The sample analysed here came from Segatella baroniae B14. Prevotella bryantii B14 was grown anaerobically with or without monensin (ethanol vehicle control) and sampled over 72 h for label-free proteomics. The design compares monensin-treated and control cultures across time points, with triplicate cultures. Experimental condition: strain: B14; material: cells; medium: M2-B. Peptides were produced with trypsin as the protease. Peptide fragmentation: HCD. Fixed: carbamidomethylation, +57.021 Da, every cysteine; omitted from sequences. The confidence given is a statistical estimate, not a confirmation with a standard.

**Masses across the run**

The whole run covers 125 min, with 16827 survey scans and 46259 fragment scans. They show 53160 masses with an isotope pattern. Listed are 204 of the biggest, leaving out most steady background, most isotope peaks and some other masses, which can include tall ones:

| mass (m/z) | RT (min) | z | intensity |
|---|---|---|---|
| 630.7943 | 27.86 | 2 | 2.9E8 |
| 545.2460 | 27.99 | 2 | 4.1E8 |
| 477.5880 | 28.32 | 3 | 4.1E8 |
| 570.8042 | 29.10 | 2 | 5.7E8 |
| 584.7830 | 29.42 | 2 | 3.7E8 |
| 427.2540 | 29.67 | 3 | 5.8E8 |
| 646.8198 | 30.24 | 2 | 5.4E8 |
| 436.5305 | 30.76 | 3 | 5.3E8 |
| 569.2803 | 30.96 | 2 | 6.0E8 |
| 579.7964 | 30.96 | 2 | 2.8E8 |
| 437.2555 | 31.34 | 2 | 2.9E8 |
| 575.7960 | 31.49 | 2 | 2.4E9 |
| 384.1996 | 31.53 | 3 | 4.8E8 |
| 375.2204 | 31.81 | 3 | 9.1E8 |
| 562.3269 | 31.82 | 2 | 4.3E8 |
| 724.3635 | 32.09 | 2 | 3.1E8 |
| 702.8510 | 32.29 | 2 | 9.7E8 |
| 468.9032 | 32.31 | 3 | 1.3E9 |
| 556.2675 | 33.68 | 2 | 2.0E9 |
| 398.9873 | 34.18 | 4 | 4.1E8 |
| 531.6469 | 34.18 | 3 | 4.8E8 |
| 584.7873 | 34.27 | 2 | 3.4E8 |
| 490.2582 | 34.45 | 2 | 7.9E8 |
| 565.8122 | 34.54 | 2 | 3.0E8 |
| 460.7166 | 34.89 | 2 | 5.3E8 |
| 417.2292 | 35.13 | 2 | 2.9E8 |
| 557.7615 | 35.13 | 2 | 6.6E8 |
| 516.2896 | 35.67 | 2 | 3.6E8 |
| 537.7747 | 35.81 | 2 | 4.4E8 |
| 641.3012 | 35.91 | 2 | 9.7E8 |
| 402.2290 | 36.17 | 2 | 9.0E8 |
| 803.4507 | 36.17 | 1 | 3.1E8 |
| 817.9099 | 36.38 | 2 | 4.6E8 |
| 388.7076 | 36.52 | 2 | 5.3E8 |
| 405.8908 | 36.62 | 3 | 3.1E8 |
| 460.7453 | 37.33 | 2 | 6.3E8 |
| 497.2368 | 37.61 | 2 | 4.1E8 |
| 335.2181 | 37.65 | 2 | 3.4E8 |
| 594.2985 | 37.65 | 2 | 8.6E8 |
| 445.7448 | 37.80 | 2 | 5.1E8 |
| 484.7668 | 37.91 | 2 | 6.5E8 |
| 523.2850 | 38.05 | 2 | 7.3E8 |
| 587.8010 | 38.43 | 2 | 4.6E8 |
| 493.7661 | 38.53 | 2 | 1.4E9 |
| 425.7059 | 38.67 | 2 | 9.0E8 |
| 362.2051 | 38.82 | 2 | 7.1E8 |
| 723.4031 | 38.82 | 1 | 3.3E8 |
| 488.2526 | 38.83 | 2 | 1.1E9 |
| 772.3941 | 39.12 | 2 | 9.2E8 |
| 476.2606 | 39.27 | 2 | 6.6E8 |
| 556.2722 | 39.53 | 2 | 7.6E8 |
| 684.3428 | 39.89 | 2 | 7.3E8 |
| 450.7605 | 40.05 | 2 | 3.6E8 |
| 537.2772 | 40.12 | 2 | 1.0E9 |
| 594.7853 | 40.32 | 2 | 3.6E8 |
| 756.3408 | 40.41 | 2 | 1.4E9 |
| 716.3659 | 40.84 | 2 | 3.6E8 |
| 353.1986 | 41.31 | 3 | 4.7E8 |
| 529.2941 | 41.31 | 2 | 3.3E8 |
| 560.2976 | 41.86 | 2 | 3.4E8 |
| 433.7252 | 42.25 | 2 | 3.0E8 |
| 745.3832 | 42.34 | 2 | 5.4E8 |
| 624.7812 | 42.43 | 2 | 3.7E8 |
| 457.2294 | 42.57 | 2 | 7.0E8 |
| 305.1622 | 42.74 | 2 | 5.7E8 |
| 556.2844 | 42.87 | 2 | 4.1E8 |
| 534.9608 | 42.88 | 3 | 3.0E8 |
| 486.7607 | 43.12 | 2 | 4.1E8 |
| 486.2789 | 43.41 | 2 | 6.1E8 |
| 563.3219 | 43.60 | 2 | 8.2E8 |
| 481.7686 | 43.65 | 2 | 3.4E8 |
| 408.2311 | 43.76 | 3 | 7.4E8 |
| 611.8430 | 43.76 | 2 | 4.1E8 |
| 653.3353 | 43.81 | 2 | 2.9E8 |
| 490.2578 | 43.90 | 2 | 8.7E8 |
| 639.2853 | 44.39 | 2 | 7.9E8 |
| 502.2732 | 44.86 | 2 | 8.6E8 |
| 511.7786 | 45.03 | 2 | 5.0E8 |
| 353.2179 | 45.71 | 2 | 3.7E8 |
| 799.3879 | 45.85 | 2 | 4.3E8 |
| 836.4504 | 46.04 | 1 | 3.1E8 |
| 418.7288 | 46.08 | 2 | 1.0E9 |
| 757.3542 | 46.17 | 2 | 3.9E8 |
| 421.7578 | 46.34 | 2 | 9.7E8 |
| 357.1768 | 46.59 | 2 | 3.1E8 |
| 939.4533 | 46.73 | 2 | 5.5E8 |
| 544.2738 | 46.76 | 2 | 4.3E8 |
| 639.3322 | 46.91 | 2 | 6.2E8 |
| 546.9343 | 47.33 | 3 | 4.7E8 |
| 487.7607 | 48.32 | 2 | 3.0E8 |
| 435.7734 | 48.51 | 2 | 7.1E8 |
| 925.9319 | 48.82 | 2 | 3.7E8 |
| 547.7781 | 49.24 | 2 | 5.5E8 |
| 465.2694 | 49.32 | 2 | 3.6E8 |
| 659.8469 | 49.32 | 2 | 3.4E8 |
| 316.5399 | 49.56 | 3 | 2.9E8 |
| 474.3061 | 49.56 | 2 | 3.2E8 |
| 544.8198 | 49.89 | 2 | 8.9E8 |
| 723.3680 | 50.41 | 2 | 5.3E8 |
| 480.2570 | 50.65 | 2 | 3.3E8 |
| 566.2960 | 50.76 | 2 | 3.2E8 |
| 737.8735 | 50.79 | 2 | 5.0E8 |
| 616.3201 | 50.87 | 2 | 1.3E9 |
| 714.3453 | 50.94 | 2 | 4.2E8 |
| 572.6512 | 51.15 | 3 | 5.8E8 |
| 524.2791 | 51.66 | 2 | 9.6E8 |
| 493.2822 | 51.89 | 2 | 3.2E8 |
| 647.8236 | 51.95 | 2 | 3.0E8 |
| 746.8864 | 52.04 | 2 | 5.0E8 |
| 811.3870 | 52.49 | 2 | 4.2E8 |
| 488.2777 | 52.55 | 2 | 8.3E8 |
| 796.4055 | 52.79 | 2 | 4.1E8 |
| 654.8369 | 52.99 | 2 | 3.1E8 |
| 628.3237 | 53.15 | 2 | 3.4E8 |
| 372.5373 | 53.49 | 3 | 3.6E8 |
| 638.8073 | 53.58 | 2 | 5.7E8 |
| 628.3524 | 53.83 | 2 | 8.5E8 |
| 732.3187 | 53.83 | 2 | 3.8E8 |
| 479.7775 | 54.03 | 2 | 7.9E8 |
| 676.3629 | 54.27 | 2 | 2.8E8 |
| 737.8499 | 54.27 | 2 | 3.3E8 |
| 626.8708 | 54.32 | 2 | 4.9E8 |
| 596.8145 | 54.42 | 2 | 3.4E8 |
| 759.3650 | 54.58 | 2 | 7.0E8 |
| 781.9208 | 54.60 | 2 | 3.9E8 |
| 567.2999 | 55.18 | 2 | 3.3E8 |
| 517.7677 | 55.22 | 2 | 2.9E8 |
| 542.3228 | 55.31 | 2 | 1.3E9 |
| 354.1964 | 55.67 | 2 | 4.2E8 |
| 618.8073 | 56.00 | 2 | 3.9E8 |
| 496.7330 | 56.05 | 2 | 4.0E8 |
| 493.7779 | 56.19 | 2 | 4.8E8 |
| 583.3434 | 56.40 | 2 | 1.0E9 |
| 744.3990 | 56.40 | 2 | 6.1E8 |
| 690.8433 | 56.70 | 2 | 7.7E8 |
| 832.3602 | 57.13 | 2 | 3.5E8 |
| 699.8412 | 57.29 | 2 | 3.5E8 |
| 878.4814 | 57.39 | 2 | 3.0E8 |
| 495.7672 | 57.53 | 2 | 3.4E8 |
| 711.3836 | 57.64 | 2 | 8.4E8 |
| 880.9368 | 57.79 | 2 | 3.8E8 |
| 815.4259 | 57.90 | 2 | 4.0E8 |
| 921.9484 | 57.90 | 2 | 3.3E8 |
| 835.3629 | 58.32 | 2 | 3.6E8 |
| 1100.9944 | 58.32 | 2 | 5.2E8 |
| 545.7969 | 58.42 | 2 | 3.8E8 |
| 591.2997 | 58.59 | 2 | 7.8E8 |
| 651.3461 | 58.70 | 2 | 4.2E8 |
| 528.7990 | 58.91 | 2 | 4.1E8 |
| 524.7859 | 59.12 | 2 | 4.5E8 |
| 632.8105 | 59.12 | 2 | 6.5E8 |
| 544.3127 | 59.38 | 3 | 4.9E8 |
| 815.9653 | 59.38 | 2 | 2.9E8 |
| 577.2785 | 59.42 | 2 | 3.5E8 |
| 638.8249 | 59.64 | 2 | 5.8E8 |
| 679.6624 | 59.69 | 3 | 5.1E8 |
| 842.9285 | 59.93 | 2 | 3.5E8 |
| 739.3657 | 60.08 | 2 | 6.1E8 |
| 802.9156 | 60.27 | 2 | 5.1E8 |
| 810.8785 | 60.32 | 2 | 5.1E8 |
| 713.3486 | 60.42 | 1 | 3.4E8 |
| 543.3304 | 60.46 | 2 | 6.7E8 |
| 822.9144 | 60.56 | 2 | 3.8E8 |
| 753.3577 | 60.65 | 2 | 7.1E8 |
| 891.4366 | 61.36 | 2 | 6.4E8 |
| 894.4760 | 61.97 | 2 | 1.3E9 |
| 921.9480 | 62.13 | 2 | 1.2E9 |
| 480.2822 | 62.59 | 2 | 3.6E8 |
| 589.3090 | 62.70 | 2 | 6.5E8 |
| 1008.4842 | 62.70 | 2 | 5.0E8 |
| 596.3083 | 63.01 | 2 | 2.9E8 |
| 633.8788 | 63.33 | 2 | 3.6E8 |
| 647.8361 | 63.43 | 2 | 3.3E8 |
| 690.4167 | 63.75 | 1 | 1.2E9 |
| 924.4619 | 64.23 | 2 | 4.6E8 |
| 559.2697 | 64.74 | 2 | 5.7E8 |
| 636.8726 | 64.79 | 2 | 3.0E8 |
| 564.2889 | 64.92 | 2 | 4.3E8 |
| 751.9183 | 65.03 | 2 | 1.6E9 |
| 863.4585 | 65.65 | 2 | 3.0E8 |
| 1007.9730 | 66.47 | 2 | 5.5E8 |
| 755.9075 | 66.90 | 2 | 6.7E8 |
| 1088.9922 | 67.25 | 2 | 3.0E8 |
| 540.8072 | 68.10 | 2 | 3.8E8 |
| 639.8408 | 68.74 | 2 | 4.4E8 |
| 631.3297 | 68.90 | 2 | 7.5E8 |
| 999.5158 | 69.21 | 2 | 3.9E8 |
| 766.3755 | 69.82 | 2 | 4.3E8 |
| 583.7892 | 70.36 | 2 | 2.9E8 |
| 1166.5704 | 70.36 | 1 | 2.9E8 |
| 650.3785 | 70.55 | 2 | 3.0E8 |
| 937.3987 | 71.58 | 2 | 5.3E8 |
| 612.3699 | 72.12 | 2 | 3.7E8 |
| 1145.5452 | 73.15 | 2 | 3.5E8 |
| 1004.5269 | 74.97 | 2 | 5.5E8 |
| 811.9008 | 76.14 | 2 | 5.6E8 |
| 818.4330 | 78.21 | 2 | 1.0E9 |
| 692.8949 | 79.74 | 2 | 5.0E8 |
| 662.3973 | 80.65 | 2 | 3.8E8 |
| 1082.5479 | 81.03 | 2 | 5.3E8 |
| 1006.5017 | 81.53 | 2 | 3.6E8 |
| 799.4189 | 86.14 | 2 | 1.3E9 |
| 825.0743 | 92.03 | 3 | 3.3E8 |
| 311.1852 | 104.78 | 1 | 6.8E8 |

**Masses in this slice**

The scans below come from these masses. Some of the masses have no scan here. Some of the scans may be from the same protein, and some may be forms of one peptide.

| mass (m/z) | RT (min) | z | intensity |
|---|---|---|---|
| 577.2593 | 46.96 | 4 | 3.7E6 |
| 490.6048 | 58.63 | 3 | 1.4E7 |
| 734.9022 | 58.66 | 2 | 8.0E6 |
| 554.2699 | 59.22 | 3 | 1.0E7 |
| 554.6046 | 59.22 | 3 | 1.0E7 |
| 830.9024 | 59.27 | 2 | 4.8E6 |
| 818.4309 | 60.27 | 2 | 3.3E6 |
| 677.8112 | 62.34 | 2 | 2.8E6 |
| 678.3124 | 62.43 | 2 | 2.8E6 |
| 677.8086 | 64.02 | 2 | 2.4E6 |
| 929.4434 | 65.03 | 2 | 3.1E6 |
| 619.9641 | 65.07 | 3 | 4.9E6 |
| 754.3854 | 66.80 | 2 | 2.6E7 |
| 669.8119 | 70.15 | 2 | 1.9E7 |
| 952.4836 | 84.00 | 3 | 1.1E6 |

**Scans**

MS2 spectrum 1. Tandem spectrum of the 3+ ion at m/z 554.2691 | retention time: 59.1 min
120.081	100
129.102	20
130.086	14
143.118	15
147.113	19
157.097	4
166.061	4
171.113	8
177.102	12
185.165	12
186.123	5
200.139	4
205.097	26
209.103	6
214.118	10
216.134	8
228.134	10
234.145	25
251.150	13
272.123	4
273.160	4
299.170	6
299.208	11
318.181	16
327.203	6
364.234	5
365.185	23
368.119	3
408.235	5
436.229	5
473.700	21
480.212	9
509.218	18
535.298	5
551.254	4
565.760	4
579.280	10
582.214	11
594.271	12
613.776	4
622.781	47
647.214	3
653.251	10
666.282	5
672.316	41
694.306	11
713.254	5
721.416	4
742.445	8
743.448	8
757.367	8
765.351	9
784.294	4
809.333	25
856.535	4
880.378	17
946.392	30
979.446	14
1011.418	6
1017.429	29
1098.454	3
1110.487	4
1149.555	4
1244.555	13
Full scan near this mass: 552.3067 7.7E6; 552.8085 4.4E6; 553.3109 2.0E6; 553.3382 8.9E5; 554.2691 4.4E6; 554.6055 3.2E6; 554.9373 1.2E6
Fragment assignments:
147.113,y1 +K
234.145,y2 +S
365.185,y3 +M
480.212,y4 +D
579.280,y5 +V
694.306,y6 +D
809.333,y7 +D
946.392,y8 +H
473.700,y8^2+
1017.429,y9 +A
509.218,y9^2+
565.760,y10^2+ +I
594.271,y11^2+ +G
1244.555,y12 +G
622.781,y12^2+
672.316,y13^2+ +V
757.367,y15^2+ +GI
205.097,b2 +FG
318.181,b3 +I
129.102,y1-H2O
130.086,y1-NH3
216.134,y2-H2O
613.776,y12-H2O^2+
177.102,a2
143.118,GI-CO internal
157.097,VG internal
171.113,GI internal
209.103,AH internal
214.118,VGG internal
228.134,GGI internal
299.170,GGIA internal
327.203,GIVG internal
368.119,HDD internal
120.081,imm F
Top hit: FGIVGGIAHDDVDMSK
Confidence: 0.99
Source protein: Pullulanase, type I (pulA, D8DXY8, Segatella baroniae)

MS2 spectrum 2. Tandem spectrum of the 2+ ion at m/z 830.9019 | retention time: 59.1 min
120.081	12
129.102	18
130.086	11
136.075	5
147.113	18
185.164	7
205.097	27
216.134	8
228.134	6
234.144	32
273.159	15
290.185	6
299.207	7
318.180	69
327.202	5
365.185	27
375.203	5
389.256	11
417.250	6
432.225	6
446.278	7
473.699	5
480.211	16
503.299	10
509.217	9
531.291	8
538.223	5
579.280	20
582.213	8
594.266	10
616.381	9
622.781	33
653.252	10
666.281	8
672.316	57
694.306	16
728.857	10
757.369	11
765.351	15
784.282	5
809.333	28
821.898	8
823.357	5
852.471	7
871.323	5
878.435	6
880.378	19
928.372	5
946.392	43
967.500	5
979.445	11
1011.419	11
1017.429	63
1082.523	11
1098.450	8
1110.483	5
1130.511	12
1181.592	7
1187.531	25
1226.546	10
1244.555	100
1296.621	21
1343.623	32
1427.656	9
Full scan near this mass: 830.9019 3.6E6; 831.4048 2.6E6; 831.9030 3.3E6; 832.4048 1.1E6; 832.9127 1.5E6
The same neutral mass as scan 1, in a different charge state and at about the same time. Shared peaks include scan 1's y8^2+, y9, y9^2+, y11^2+, y12, y12^2+, y13^2+ and y15^2+.
Fragment assignments:
147.113,y1 +K
234.144,y2 +S
365.185,y3 +M
480.211,y4 +D
579.280,y5 +V
694.306,y6 +D
809.333,y7 +D
946.392,y8 +H
473.699,y8^2+
1017.429,y9 +A
509.217,y9^2+
1130.511,y10 +I
1187.531,y11 +G
594.266,y11^2+
1244.555,y12 +G
622.781,y12^2+
1343.623,y13 +V
672.316,y13^2+
728.857,y14^2+ +I
757.369,y15^2+ +G
205.097,b2 +FG
318.180,b3 +I
417.250,b4 +V
531.291,b6 +GG
852.471,b9 +IAH
967.500,b10 +D
1082.523,b11 +D
1181.592,b12 +V
1296.621,b13 +D
1427.656,b14 +M
129.102,y1-H2O
130.086,y1-NH3
216.134,y2-H2O
1226.546,y12-H2O
290.185,a3
389.256,a4
503.299,a6
821.898,precursor-H2O^2+
228.134,GGI internal
327.202,GIVG internal
120.081,imm F
Top hit: FGIVGGIAHDDVDMSK
Confidence: 0.99
Source protein: Pullulanase, type I (pulA, D8DXY8, Segatella baroniae)

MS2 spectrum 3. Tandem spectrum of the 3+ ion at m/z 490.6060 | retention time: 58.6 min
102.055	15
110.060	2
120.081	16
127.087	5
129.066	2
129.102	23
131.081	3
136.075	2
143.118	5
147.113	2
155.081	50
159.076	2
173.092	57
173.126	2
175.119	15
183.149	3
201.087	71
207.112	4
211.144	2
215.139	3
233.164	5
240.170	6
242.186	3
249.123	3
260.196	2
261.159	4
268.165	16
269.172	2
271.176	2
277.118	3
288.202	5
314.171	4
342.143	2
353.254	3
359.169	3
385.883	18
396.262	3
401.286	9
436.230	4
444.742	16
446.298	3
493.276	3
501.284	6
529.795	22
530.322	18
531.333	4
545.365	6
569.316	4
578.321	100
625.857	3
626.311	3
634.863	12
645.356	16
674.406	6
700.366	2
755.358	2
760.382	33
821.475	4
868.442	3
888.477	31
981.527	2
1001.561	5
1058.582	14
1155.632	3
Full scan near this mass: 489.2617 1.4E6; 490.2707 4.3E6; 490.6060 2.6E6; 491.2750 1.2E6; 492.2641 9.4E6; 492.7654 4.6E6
Fragment assignments:
175.119,y1 +R
288.202,y2 +I
401.286,y3 +L
645.356,y5 +DE
760.382,y6 +D
888.477,y7 +K
444.742,y7^2+
1001.561,y8 +I
501.284,y8^2+
1058.582,y9 +G
529.795,y9^2+
1155.632,y10 +P
578.321,y10^2+
385.883,y10^3+
634.863,y11^2+ +L
201.087,b2 +AE
314.171,b3 +L
271.176,y2-NH3
436.230,y7-NH3^2+
569.316,y10-H2O^2+
625.857,y11-H2O^2+
173.092,a2
127.087,PG-CO internal
155.081,PG internal
183.149,LP-CO internal
211.144,LP internal
242.186,IK internal
268.165,LPG internal
396.262,PGIK internal
626.311,PGIKDD internal
102.055,imm E
Top hit: AELPGIKDDELIR isolated at M+1
Confidence: 0.99
Source protein: Pullulanase, type I (pulA, D8DXY8, Segatella baroniae)

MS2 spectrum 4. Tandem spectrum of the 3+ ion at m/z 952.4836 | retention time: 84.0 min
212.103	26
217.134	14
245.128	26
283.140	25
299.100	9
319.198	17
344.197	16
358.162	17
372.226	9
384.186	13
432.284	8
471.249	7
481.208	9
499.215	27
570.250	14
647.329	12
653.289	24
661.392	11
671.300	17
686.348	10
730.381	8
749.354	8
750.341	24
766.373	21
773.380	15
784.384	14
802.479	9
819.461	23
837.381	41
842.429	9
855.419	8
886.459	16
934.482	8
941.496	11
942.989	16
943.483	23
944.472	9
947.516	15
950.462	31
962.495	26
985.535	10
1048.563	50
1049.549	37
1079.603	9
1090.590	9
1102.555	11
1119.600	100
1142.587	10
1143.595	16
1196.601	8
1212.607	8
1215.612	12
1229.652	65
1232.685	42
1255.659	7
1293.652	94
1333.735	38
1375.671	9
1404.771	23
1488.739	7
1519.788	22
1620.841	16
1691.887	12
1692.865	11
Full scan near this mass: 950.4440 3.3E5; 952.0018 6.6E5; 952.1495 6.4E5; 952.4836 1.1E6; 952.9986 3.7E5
Fragment assignments:
750.341,y6
837.381,y7 +S
950.462,y8 +L
1196.601,y10 +FV
1293.652,y11 +P
647.329,y11^2+
358.162,b3 +LDE
471.249,b4 +L
842.429,b8
941.496,b9 +V
686.348,y6-CH4SO
773.380,y7-CH4SO
886.459,y8-CH4SO
985.535,y9-CH4SO
1229.652,y11-CH4SO
344.197,VPF internal
Top hit: LDELAQTAVFTSQGVPFVLSGEEM[Oxidation]LR isolated at M+2
Confidence: 0.90
Source protein: Pullulanase, type I (pulA, D8DXY8, Segatella baroniae)

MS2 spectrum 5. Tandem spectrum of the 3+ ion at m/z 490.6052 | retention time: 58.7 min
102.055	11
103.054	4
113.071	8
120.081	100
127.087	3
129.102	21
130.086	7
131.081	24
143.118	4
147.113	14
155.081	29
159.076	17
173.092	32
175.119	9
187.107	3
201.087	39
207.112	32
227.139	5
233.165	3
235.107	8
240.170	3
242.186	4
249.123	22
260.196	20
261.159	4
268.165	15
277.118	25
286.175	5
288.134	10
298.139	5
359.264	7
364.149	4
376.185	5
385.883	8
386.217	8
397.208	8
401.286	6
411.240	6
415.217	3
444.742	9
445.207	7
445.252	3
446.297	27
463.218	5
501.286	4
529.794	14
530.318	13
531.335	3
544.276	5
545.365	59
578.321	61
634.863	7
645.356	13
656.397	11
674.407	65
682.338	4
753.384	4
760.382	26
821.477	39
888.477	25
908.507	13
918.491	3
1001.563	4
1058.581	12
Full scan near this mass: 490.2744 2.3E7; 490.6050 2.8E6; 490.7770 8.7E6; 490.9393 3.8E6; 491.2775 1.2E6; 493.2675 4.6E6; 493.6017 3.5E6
Fragment assignments:
175.119,y1 +R
401.286,y3 +LI
645.356,y5 +DE
760.382,y6 +D
888.477,y7 +K
444.742,y7^2+
1001.563,y8 +I
501.286,y8^2+
1058.581,y9 +G
529.794,y9^2+
578.321,y10^2+ +P
385.883,y10^3+
634.863,y11^2+ +L
201.087,b2 +AE
173.092,a2
286.175,a3
268.165,LPG internal
397.208,ELPG internal
102.055,imm E
386.217,y10^3+ isotope
Top hit: AELPGIKDDELIR isolated at M+1
Confidence: 0.99
Source protein: Pullulanase, type I (pulA, D8DXY8, Segatella baroniae)

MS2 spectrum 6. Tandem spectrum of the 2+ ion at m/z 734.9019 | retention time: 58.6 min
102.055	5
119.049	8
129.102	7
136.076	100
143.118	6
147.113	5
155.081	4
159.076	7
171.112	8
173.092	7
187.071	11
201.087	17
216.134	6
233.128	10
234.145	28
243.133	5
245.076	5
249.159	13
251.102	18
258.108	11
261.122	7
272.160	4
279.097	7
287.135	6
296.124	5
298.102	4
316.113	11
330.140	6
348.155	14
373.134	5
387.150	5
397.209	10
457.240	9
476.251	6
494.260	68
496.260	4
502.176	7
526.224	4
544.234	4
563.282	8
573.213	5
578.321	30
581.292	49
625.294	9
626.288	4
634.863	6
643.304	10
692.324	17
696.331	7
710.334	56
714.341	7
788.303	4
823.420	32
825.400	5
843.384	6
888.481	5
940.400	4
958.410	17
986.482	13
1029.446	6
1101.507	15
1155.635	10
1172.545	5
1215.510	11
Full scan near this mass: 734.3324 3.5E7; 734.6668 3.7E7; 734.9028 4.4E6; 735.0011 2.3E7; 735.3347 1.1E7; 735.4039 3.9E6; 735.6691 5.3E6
Fragment assignments:
888.481,y7
1155.635,y10 +PGI
578.321,y10^2+
634.863,y11^2+ +L
201.087,b2 +AE
173.092,a2
102.055,imm E
Top hit: AELPGIKDDELIR
Confidence: 0.90
Source protein: Pullulanase, type I (pulA, D8DXY8, Segatella baroniae)
Looks chimeric with: VATGQGEAEDAADYIESPYSK, 3+, precursor 734.33. Ions: y1 147.113, b2 171.112, y2 234.145, b3 272.160, y3 397.209, b5 457.240, y4 494.260, y5 581.292, b7 643.304, y6 710.334, b8 714.341, y7 823.420, b9 843.384, b10 958.410, y8 986.482, b11 1029.446, y9 1101.507, y10 1172.545, b13 1215.510

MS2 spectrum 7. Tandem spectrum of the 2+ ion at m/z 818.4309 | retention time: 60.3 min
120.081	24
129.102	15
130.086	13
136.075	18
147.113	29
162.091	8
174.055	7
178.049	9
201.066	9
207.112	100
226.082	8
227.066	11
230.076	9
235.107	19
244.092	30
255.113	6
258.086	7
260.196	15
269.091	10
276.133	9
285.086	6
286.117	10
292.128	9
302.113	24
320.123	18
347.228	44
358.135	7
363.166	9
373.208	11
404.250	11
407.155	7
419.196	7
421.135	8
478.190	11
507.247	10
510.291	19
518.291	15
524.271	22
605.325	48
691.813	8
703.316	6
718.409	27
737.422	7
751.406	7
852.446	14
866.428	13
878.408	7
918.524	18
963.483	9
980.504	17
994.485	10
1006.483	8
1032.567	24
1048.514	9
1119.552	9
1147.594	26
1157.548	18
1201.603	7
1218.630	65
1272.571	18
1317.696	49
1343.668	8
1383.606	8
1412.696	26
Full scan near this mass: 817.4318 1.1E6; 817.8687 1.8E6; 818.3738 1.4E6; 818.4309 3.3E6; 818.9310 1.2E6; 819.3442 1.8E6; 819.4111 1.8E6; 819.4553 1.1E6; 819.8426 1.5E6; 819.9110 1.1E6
Fragment assignments:
147.113,y1 +K
260.196,y2 +L
347.228,y3 +S
878.408,y8
1048.514,y10 +GL
1119.552,y11 +A
129.102,y1-H2O
130.086,y1-NH3
120.081,imm F
Top hit: KGAFLAGLSGEEESLK
Confidence: 0.90
Source protein: Pullulanase, type I (pulA, D8DXY8, Segatella baroniae)

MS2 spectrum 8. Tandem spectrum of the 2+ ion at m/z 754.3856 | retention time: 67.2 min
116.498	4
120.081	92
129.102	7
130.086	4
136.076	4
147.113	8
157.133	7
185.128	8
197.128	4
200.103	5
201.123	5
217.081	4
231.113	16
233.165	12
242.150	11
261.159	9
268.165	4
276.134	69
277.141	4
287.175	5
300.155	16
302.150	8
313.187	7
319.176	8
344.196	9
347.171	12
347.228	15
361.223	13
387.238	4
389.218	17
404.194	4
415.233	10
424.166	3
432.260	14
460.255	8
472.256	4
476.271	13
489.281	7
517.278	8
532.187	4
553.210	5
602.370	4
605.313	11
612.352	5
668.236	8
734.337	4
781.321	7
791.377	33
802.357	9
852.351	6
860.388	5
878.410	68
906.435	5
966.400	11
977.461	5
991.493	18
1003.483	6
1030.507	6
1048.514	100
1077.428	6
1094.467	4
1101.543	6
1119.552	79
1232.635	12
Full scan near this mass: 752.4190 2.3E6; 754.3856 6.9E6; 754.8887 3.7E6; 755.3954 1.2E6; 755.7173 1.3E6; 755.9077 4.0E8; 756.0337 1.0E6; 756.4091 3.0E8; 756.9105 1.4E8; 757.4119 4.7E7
Compared with scan 7, the neutral mass is about 128.09 Da lighter. Recurring here: scan 7's y1, y3, y8, y10 and y11.
Fragment assignments:
147.113,y1 +K
347.228,y3 +SL
476.271,y4 +E
605.313,y5 +E
791.377,y7 +GE
878.410,y8 +S
991.493,y9 +L
1048.514,y10 +G
1119.552,y11 +A
1232.635,y12 +L
276.134,b3 +GAF
389.218,b4 +L
460.255,b5 +A
517.278,b6 +G
129.102,y1-H2O
130.086,y1-NH3
1030.507,y10-H2O
1101.543,y11-H2O
612.352,b7-H2O
361.223,a4
432.260,a5
489.281,a6
157.133,LA-CO internal
185.128,LA internal
201.123,LS internal
217.081,ES internal
233.165,FL-CO internal
242.150,LAG internal
261.159,FL internal
120.081,imm F
Top hit: GAFLAGLSGEEESLK
Confidence: 0.99
Source protein: Pullulanase, type I (pulA, D8DXY8, Segatella baroniae)

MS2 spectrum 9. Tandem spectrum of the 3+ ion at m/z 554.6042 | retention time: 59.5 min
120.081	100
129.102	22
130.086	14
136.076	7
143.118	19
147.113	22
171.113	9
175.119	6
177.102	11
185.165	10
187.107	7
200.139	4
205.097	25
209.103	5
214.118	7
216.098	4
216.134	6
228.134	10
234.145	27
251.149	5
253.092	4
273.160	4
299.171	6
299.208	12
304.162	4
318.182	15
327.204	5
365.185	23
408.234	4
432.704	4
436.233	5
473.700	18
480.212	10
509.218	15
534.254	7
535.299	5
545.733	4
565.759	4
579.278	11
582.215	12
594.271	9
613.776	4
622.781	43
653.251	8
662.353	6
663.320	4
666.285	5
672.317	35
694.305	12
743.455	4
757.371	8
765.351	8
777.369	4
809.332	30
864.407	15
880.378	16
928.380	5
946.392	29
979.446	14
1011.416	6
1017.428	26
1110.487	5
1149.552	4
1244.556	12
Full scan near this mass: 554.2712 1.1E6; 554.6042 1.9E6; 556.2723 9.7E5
Fragment assignments:
147.113,y1 +K
234.145,y2 +S
365.185,y3 +M
480.212,y4 +D
579.278,y5 +V
694.305,y6 +D
809.332,y7 +D
946.392,y8 +H
473.700,y8^2+
1017.428,y9 +A
509.218,y9^2+
565.759,y10^2+ +I
594.271,y11^2+ +G
1244.556,y12 +G
622.781,y12^2+
672.317,y13^2+ +V
757.371,y15^2+ +GI
205.097,b2 +FG
318.182,b3 +I
129.102,y1-H2O
130.086,y1-NH3
216.134,y2-H2O
928.380,y8-H2O
613.776,y12-H2O^2+
177.102,a2
143.118,GI-CO internal
171.113,GI internal
209.103,AH internal
214.118,VGG internal
228.134,GGI internal
253.092,HD internal
299.171,GGIA internal
327.204,GIVG internal
120.081,imm F
Top hit: FGIVGGIAHDDVDMSK isolated at M+1
Confidence: 0.99
Source protein: Pullulanase, type I (pulA, D8DXY8, Segatella baroniae)

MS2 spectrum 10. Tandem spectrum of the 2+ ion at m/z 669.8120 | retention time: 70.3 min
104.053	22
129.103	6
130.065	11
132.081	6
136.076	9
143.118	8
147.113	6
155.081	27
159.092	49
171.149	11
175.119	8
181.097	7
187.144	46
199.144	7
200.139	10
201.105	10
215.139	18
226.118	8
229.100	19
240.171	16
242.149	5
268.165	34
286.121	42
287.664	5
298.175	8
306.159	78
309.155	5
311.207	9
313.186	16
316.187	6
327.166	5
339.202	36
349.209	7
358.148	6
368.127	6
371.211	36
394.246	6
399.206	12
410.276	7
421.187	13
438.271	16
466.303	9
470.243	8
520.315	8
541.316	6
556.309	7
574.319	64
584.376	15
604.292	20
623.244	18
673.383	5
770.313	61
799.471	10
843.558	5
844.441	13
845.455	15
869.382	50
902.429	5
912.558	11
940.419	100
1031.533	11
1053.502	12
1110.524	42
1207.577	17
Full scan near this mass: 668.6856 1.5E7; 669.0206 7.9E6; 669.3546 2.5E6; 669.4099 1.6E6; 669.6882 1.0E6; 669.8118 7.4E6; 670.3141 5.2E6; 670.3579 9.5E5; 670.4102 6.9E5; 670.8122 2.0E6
Fragment assignments:
175.119,y1 +R
306.159,y2 +M
421.187,y3 +D
623.244,y5 +SD
770.313,y6 +F
869.382,y7 +V
940.419,y8 +A
1053.502,y9 +I
1110.524,y10 +G
1207.577,y11 +P
604.292,y11^2+
229.100,b2 +MP
286.121,b3 +G
399.206,b4 +I
470.243,b5 +A
201.105,a2
371.211,a4
155.081,PG internal
242.149,GIA internal
268.165,PGI internal
339.202,PGIA internal
438.271,PGIAV internal
104.053,imm M
Top hit: MPGIAVFSDDMR
Confidence: 0.99
Source protein: Pullulanase, type I (pulA, D8DXY8, Segatella baroniae)
Looks chimeric with: TLTIENSTIWGNVPGATTK, 3+, precursor 668.35. Ions: y1 147.113, b2 215.139, b3 316.187, y3 349.209, y6 574.319, y7 673.383

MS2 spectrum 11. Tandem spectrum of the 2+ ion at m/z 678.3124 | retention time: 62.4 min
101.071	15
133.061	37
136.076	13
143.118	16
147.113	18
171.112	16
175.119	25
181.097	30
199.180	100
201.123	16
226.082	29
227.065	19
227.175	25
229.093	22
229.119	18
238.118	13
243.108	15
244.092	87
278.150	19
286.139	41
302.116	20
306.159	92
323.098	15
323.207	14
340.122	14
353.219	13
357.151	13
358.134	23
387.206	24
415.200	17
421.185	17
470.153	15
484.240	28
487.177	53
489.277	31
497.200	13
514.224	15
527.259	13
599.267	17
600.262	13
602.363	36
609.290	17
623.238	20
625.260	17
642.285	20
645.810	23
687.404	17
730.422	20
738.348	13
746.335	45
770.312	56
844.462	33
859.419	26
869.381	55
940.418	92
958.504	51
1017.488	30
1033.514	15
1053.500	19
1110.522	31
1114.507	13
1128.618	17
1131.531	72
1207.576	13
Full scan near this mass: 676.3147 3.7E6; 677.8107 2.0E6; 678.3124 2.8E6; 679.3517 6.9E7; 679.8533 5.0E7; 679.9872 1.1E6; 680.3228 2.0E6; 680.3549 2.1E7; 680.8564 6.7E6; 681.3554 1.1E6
Fragment assignments:
175.119,y1 +R
306.159,y2 +M
421.185,y3 +D
623.238,y5 +SD
770.312,y6 +F
869.381,y7 +V
940.418,y8 +A
1053.500,y9 +I
527.259,y9^2+
1110.522,y10 +G
1207.576,y11 +P
302.116,b3 +M[Oxidation]PG
415.200,b4 +I
181.097,b2-CH4SO
238.118,b3-CH4SO
387.206,a4
645.810,precursor-CH4SO^2+
Top hit: M[Oxidation]PGIAVFSDDMR isolated at M+1
Confidence: 0.95
Source protein: Pullulanase, type I (pulA, D8DXY8, Segatella baroniae)

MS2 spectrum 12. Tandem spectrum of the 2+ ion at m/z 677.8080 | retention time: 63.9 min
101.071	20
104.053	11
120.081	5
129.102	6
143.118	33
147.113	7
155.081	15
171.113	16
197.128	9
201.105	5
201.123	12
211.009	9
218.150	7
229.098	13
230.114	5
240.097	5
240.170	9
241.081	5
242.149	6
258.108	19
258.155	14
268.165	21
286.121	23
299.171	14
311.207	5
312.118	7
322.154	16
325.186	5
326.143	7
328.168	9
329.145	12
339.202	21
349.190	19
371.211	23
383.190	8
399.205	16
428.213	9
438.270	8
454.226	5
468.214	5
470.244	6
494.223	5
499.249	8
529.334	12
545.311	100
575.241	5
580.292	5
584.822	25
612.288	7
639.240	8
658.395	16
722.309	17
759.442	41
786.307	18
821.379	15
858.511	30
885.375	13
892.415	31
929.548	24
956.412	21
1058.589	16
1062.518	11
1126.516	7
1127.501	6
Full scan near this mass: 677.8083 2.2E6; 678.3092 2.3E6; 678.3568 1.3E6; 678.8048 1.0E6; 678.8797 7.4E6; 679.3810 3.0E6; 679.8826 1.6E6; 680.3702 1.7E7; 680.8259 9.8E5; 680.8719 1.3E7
Compared with scan 10, this peptide measures about 15.99 Da heavier. The peaks in common include scan 10's b2, b3, b4 and b5. Shifted by that mass: scan 10's y2 to 322.154, y5 to 639.240, y6 to 786.307, y7 to 885.375, y8 to 956.412.
Fragment assignments:
322.154,y2 +M[Oxidation]R
639.240,y5 +SDD
786.307,y6 +F
885.375,y7 +V
956.412,y8 +A
1126.516,y10 +GI
612.288,y11^2+ +P
229.098,b2 +MP
286.121,b3 +G
399.205,b4 +I
470.244,b5 +A
258.155,y2-CH4SO
575.241,y5-CH4SO
722.309,y6-CH4SO
821.379,y7-CH4SO
892.415,y8-CH4SO
1062.518,y10-CH4SO
580.292,y11-CH4SO^2+
201.105,a2
371.211,a4
104.053,imm M
120.081,imm F
Top hit: MPGIAVFSDDM[Oxidation]R
Confidence: 0.99
Source protein: Pullulanase, type I (pulA, D8DXY8, Segatella baroniae)

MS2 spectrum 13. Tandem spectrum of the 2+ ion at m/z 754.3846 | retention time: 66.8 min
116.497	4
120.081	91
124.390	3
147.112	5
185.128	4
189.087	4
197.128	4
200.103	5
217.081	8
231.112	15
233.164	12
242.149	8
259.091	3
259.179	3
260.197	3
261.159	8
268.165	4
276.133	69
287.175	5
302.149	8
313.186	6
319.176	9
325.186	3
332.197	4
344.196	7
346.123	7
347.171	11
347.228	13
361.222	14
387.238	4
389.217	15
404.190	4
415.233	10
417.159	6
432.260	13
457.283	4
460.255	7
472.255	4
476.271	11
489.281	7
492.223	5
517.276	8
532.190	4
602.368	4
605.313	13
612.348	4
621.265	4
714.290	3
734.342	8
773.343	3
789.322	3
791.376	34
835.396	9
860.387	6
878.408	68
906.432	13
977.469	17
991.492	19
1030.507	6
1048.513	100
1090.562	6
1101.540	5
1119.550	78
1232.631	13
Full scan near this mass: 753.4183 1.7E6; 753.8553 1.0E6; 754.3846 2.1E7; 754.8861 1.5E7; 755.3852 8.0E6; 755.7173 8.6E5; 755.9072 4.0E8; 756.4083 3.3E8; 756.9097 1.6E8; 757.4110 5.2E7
The same precursor as scan 8 and at about the same time. Recurring here: that scan's y4, y5, y7, y8, y9, y10, y11 and y12.
Fragment assignments:
147.112,y1 +K
260.197,y2 +L
347.228,y3 +S
476.271,y4 +E
605.313,y5 +E
791.376,y7 +GE
878.408,y8 +S
991.492,y9 +L
1048.513,y10 +G
1119.550,y11 +A
1232.631,y12 +L
276.133,b3 +GAF
389.217,b4 +L
460.255,b5 +A
517.276,b6 +G
1030.507,y10-H2O
1101.540,y11-H2O
612.348,b7-H2O
361.222,a4
432.260,a5
489.281,a6
185.128,LA internal
233.164,FL-CO internal
242.149,LAG internal
259.091,EE internal
261.159,FL internal
332.197,AFL internal
120.081,imm F
Top hit: GAFLAGLSGEEESLK
Confidence: 0.99
Source protein: Pullulanase, type I (pulA, D8DXY8, Segatella baroniae)
Looks chimeric with: SEEALAATIEGMER, 2+, precursor 753.86. Ions: b2 217.081, b3 346.123, b4 417.159, y4 492.223, y5 621.265, y7 835.396, y8 906.432, y9 977.469

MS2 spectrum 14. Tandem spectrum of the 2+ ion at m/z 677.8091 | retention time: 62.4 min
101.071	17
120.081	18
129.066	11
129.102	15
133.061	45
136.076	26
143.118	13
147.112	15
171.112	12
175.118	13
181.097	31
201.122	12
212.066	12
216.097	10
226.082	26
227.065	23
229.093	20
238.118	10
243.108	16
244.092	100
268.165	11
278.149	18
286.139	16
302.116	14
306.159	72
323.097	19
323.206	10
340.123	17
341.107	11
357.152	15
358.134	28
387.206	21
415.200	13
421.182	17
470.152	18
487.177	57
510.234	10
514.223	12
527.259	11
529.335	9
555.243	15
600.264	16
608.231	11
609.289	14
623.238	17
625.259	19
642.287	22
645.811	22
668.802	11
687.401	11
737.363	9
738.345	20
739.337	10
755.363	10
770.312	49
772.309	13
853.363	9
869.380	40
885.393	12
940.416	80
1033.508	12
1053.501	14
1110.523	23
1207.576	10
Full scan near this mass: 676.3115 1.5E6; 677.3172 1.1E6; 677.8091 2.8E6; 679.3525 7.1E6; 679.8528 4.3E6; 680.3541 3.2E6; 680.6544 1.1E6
Relative to scan 10, this peptide measures about 15.99 Da heavier. Shared peaks include that scan's y3, y5, y6, y7, y8, y9, y10 and y11. Shifted by that mass: scan 10's b3 to 302.116, b4 to 415.200.
Fragment assignments:
175.118,y1 +R
306.159,y2 +M
421.182,y3 +D
623.238,y5 +SD
770.312,y6 +F
869.380,y7 +V
940.416,y8 +A
1053.501,y9 +I
527.259,y9^2+
1110.523,y10 +G
1207.576,y11 +P
302.116,b3 +M[Oxidation]PG
415.200,b4 +I
181.097,b2-CH4SO
238.118,b3-CH4SO
387.206,a4
645.811,precursor-CH4SO^2+
668.802,precursor-H2O^2+
268.165,PGI internal
120.081,imm F
Top hit: M[Oxidation]PGIAVFSDDMR
Confidence: 0.99
Source protein: Pullulanase, type I (pulA, D8DXY8, Segatella baroniae)

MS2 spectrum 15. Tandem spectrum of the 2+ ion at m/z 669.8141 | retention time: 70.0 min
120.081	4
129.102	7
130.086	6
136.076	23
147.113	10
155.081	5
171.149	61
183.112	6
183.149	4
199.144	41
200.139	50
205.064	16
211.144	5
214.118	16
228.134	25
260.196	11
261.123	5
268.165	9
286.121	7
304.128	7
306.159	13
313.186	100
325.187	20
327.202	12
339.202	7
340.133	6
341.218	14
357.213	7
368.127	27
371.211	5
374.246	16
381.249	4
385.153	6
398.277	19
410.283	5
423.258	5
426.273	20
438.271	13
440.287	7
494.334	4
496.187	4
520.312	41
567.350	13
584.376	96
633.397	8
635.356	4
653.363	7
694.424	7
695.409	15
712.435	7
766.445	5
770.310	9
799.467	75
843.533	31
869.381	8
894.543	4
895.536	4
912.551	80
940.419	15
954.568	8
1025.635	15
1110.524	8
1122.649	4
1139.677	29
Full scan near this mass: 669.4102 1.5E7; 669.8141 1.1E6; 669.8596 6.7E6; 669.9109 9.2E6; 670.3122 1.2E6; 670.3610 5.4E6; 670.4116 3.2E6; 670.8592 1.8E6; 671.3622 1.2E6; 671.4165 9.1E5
The same precursor as scan 10 and at about the same time. Shared peaks include scan 10's b3, y2, y6, y7, y8 and y10.
Fragment assignments:
306.159,y2 +MR
770.310,y6
869.381,y7 +V
940.419,y8 +A
1110.524,y10 +GI
286.121,b3 +MPG
120.081,imm F
Top hit: MPGIAVFSDDMR
Confidence: 0.90
Source protein: Pullulanase, type I (pulA, D8DXY8, Segatella baroniae)
Looks chimeric with: VVNILSQPLNLK, 2+, precursor 669.41. Ions: y1 147.113, b2 199.144, y2 260.196, b3 313.186, b4 426.273, y5 584.376, y6 712.435, y7 799.467, y8 912.551, y9 1025.635, y10 1139.677

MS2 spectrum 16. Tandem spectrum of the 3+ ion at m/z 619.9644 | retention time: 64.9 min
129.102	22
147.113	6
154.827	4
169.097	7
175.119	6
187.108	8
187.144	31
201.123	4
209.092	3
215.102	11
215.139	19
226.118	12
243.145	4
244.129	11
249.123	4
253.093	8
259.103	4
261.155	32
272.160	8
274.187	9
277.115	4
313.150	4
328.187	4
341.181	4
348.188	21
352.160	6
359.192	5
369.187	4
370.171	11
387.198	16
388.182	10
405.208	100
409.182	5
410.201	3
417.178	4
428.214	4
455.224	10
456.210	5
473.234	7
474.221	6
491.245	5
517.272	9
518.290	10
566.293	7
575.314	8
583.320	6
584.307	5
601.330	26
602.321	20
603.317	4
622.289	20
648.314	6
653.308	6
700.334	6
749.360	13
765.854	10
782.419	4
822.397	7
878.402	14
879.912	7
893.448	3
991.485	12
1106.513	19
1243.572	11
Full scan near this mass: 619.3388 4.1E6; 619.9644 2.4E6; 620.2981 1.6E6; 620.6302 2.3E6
Fragment assignments:
175.119,y1 +R
274.187,y2 +V
517.272,y4 +NE
648.314,y5 +M
749.360,y6 +T
878.402,y7 +E
991.485,y8 +I
1106.513,y9 +D
1243.572,y10 +H
622.289,y10^2+
700.334,y12^2+ +GV
765.854,y13^2+ +M
822.397,y14^2+ +L
879.912,y15^2+ +D
215.102,b2 +VD
328.187,b3 +L
187.108,a2
352.160,VHD internal
409.182,GVHD internal
417.178,DLMG internal
Top hit: VDLMGVHDIETMNEVR
Confidence: 0.99
Source protein: Pullulanase, type I (pulA, D8DXY8, Segatella baroniae)

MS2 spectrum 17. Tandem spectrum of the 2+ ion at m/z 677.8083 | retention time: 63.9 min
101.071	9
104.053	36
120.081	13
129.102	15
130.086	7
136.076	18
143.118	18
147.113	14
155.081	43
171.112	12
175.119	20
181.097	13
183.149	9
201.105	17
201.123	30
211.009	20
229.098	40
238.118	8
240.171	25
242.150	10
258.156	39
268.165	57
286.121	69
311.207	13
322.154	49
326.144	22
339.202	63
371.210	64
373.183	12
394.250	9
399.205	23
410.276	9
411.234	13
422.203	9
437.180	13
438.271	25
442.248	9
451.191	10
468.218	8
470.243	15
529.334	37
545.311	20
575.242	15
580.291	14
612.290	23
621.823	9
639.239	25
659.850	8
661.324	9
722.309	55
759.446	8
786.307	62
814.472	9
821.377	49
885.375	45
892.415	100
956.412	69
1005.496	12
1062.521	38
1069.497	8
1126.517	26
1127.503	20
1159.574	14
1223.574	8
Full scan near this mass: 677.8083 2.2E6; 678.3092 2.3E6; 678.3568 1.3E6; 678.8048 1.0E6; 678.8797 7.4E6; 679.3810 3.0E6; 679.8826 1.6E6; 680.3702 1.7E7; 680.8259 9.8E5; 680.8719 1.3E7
Same precursor as scan 12 and at about the same time. The peaks in common include scan 12's b5, y2, y5, y6, y7, y8, y10 and y11^2+.
Fragment assignments:
175.119,y1 +R
322.154,y2 +M[Oxidation]
437.180,y3 +D
639.239,y5 +SD
786.307,y6 +F
885.375,y7 +V
956.412,y8 +A
1069.497,y9 +I
1126.517,y10 +G
1223.574,y11 +P
612.290,y11^2+
229.098,b2 +MP
286.121,b3 +G
399.205,b4 +I
470.243,b5 +A
258.156,y2-CH4SO
373.183,y3-CH4SO
575.242,y5-CH4SO
722.309,y6-CH4SO
821.377,y7-CH4SO
892.415,y8-CH4SO
1005.496,y9-CH4SO
1062.521,y10-CH4SO
1159.574,y11-CH4SO
580.291,y11-CH4SO^2+
201.105,a2
371.210,a4
442.248,a5
242.150,GIA internal
268.165,PGI internal
339.202,PGIA internal
438.271,PGIAV internal
104.053,imm M
120.081,imm F
Top hit: MPGIAVFSDDM[Oxidation]R
Confidence: 0.99
Source protein: Pullulanase, type I (pulA, D8DXY8, Segatella baroniae)

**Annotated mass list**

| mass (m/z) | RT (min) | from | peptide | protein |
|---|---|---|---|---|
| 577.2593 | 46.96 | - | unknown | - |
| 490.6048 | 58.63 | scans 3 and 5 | AELPGIKDDELIR isolated at M+1 | pulA |
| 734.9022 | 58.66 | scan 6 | AELPGIKDDELIR | pulA |
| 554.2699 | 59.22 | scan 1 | FGIVGGIAHDDVDMSK | pulA |
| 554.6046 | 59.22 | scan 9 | FGIVGGIAHDDVDMSK isolated at M+1 | pulA |
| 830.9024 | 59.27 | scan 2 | FGIVGGIAHDDVDMSK | pulA |
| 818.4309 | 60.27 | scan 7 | KGAFLAGLSGEEESLK | pulA |
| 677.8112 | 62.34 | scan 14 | M[Oxidation]PGIAVFSDDMR | pulA |
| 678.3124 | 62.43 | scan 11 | M[Oxidation]PGIAVFSDDMR isolated at M+1 | pulA |
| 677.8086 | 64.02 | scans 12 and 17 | MPGIAVFSDDM[Oxidation]R | pulA |
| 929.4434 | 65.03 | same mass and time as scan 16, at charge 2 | VDLMGVHDIETMNEVR | pulA |
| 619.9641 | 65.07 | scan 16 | VDLMGVHDIETMNEVR | pulA |
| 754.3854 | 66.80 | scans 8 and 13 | GAFLAGLSGEEESLK | pulA |
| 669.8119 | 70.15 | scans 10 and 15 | MPGIAVFSDDMR | pulA |
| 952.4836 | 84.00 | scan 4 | LDELAQTAVFTSQGVPFVLSGEEM[Oxidation]LR isolated at M+2 | pulA |

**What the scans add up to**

- Scans 1, 2, 3, 4, 5, 6, 7, 8, 9, 10, 11, 12, 13, 14, 15, 16 and 17: 7 peptides of Pullulanase, type I (pulA, D8DXY8, Segatella baroniae). These scans cover residues 309-324, 362-373, 385-416 and 449-487 of its 625 residues.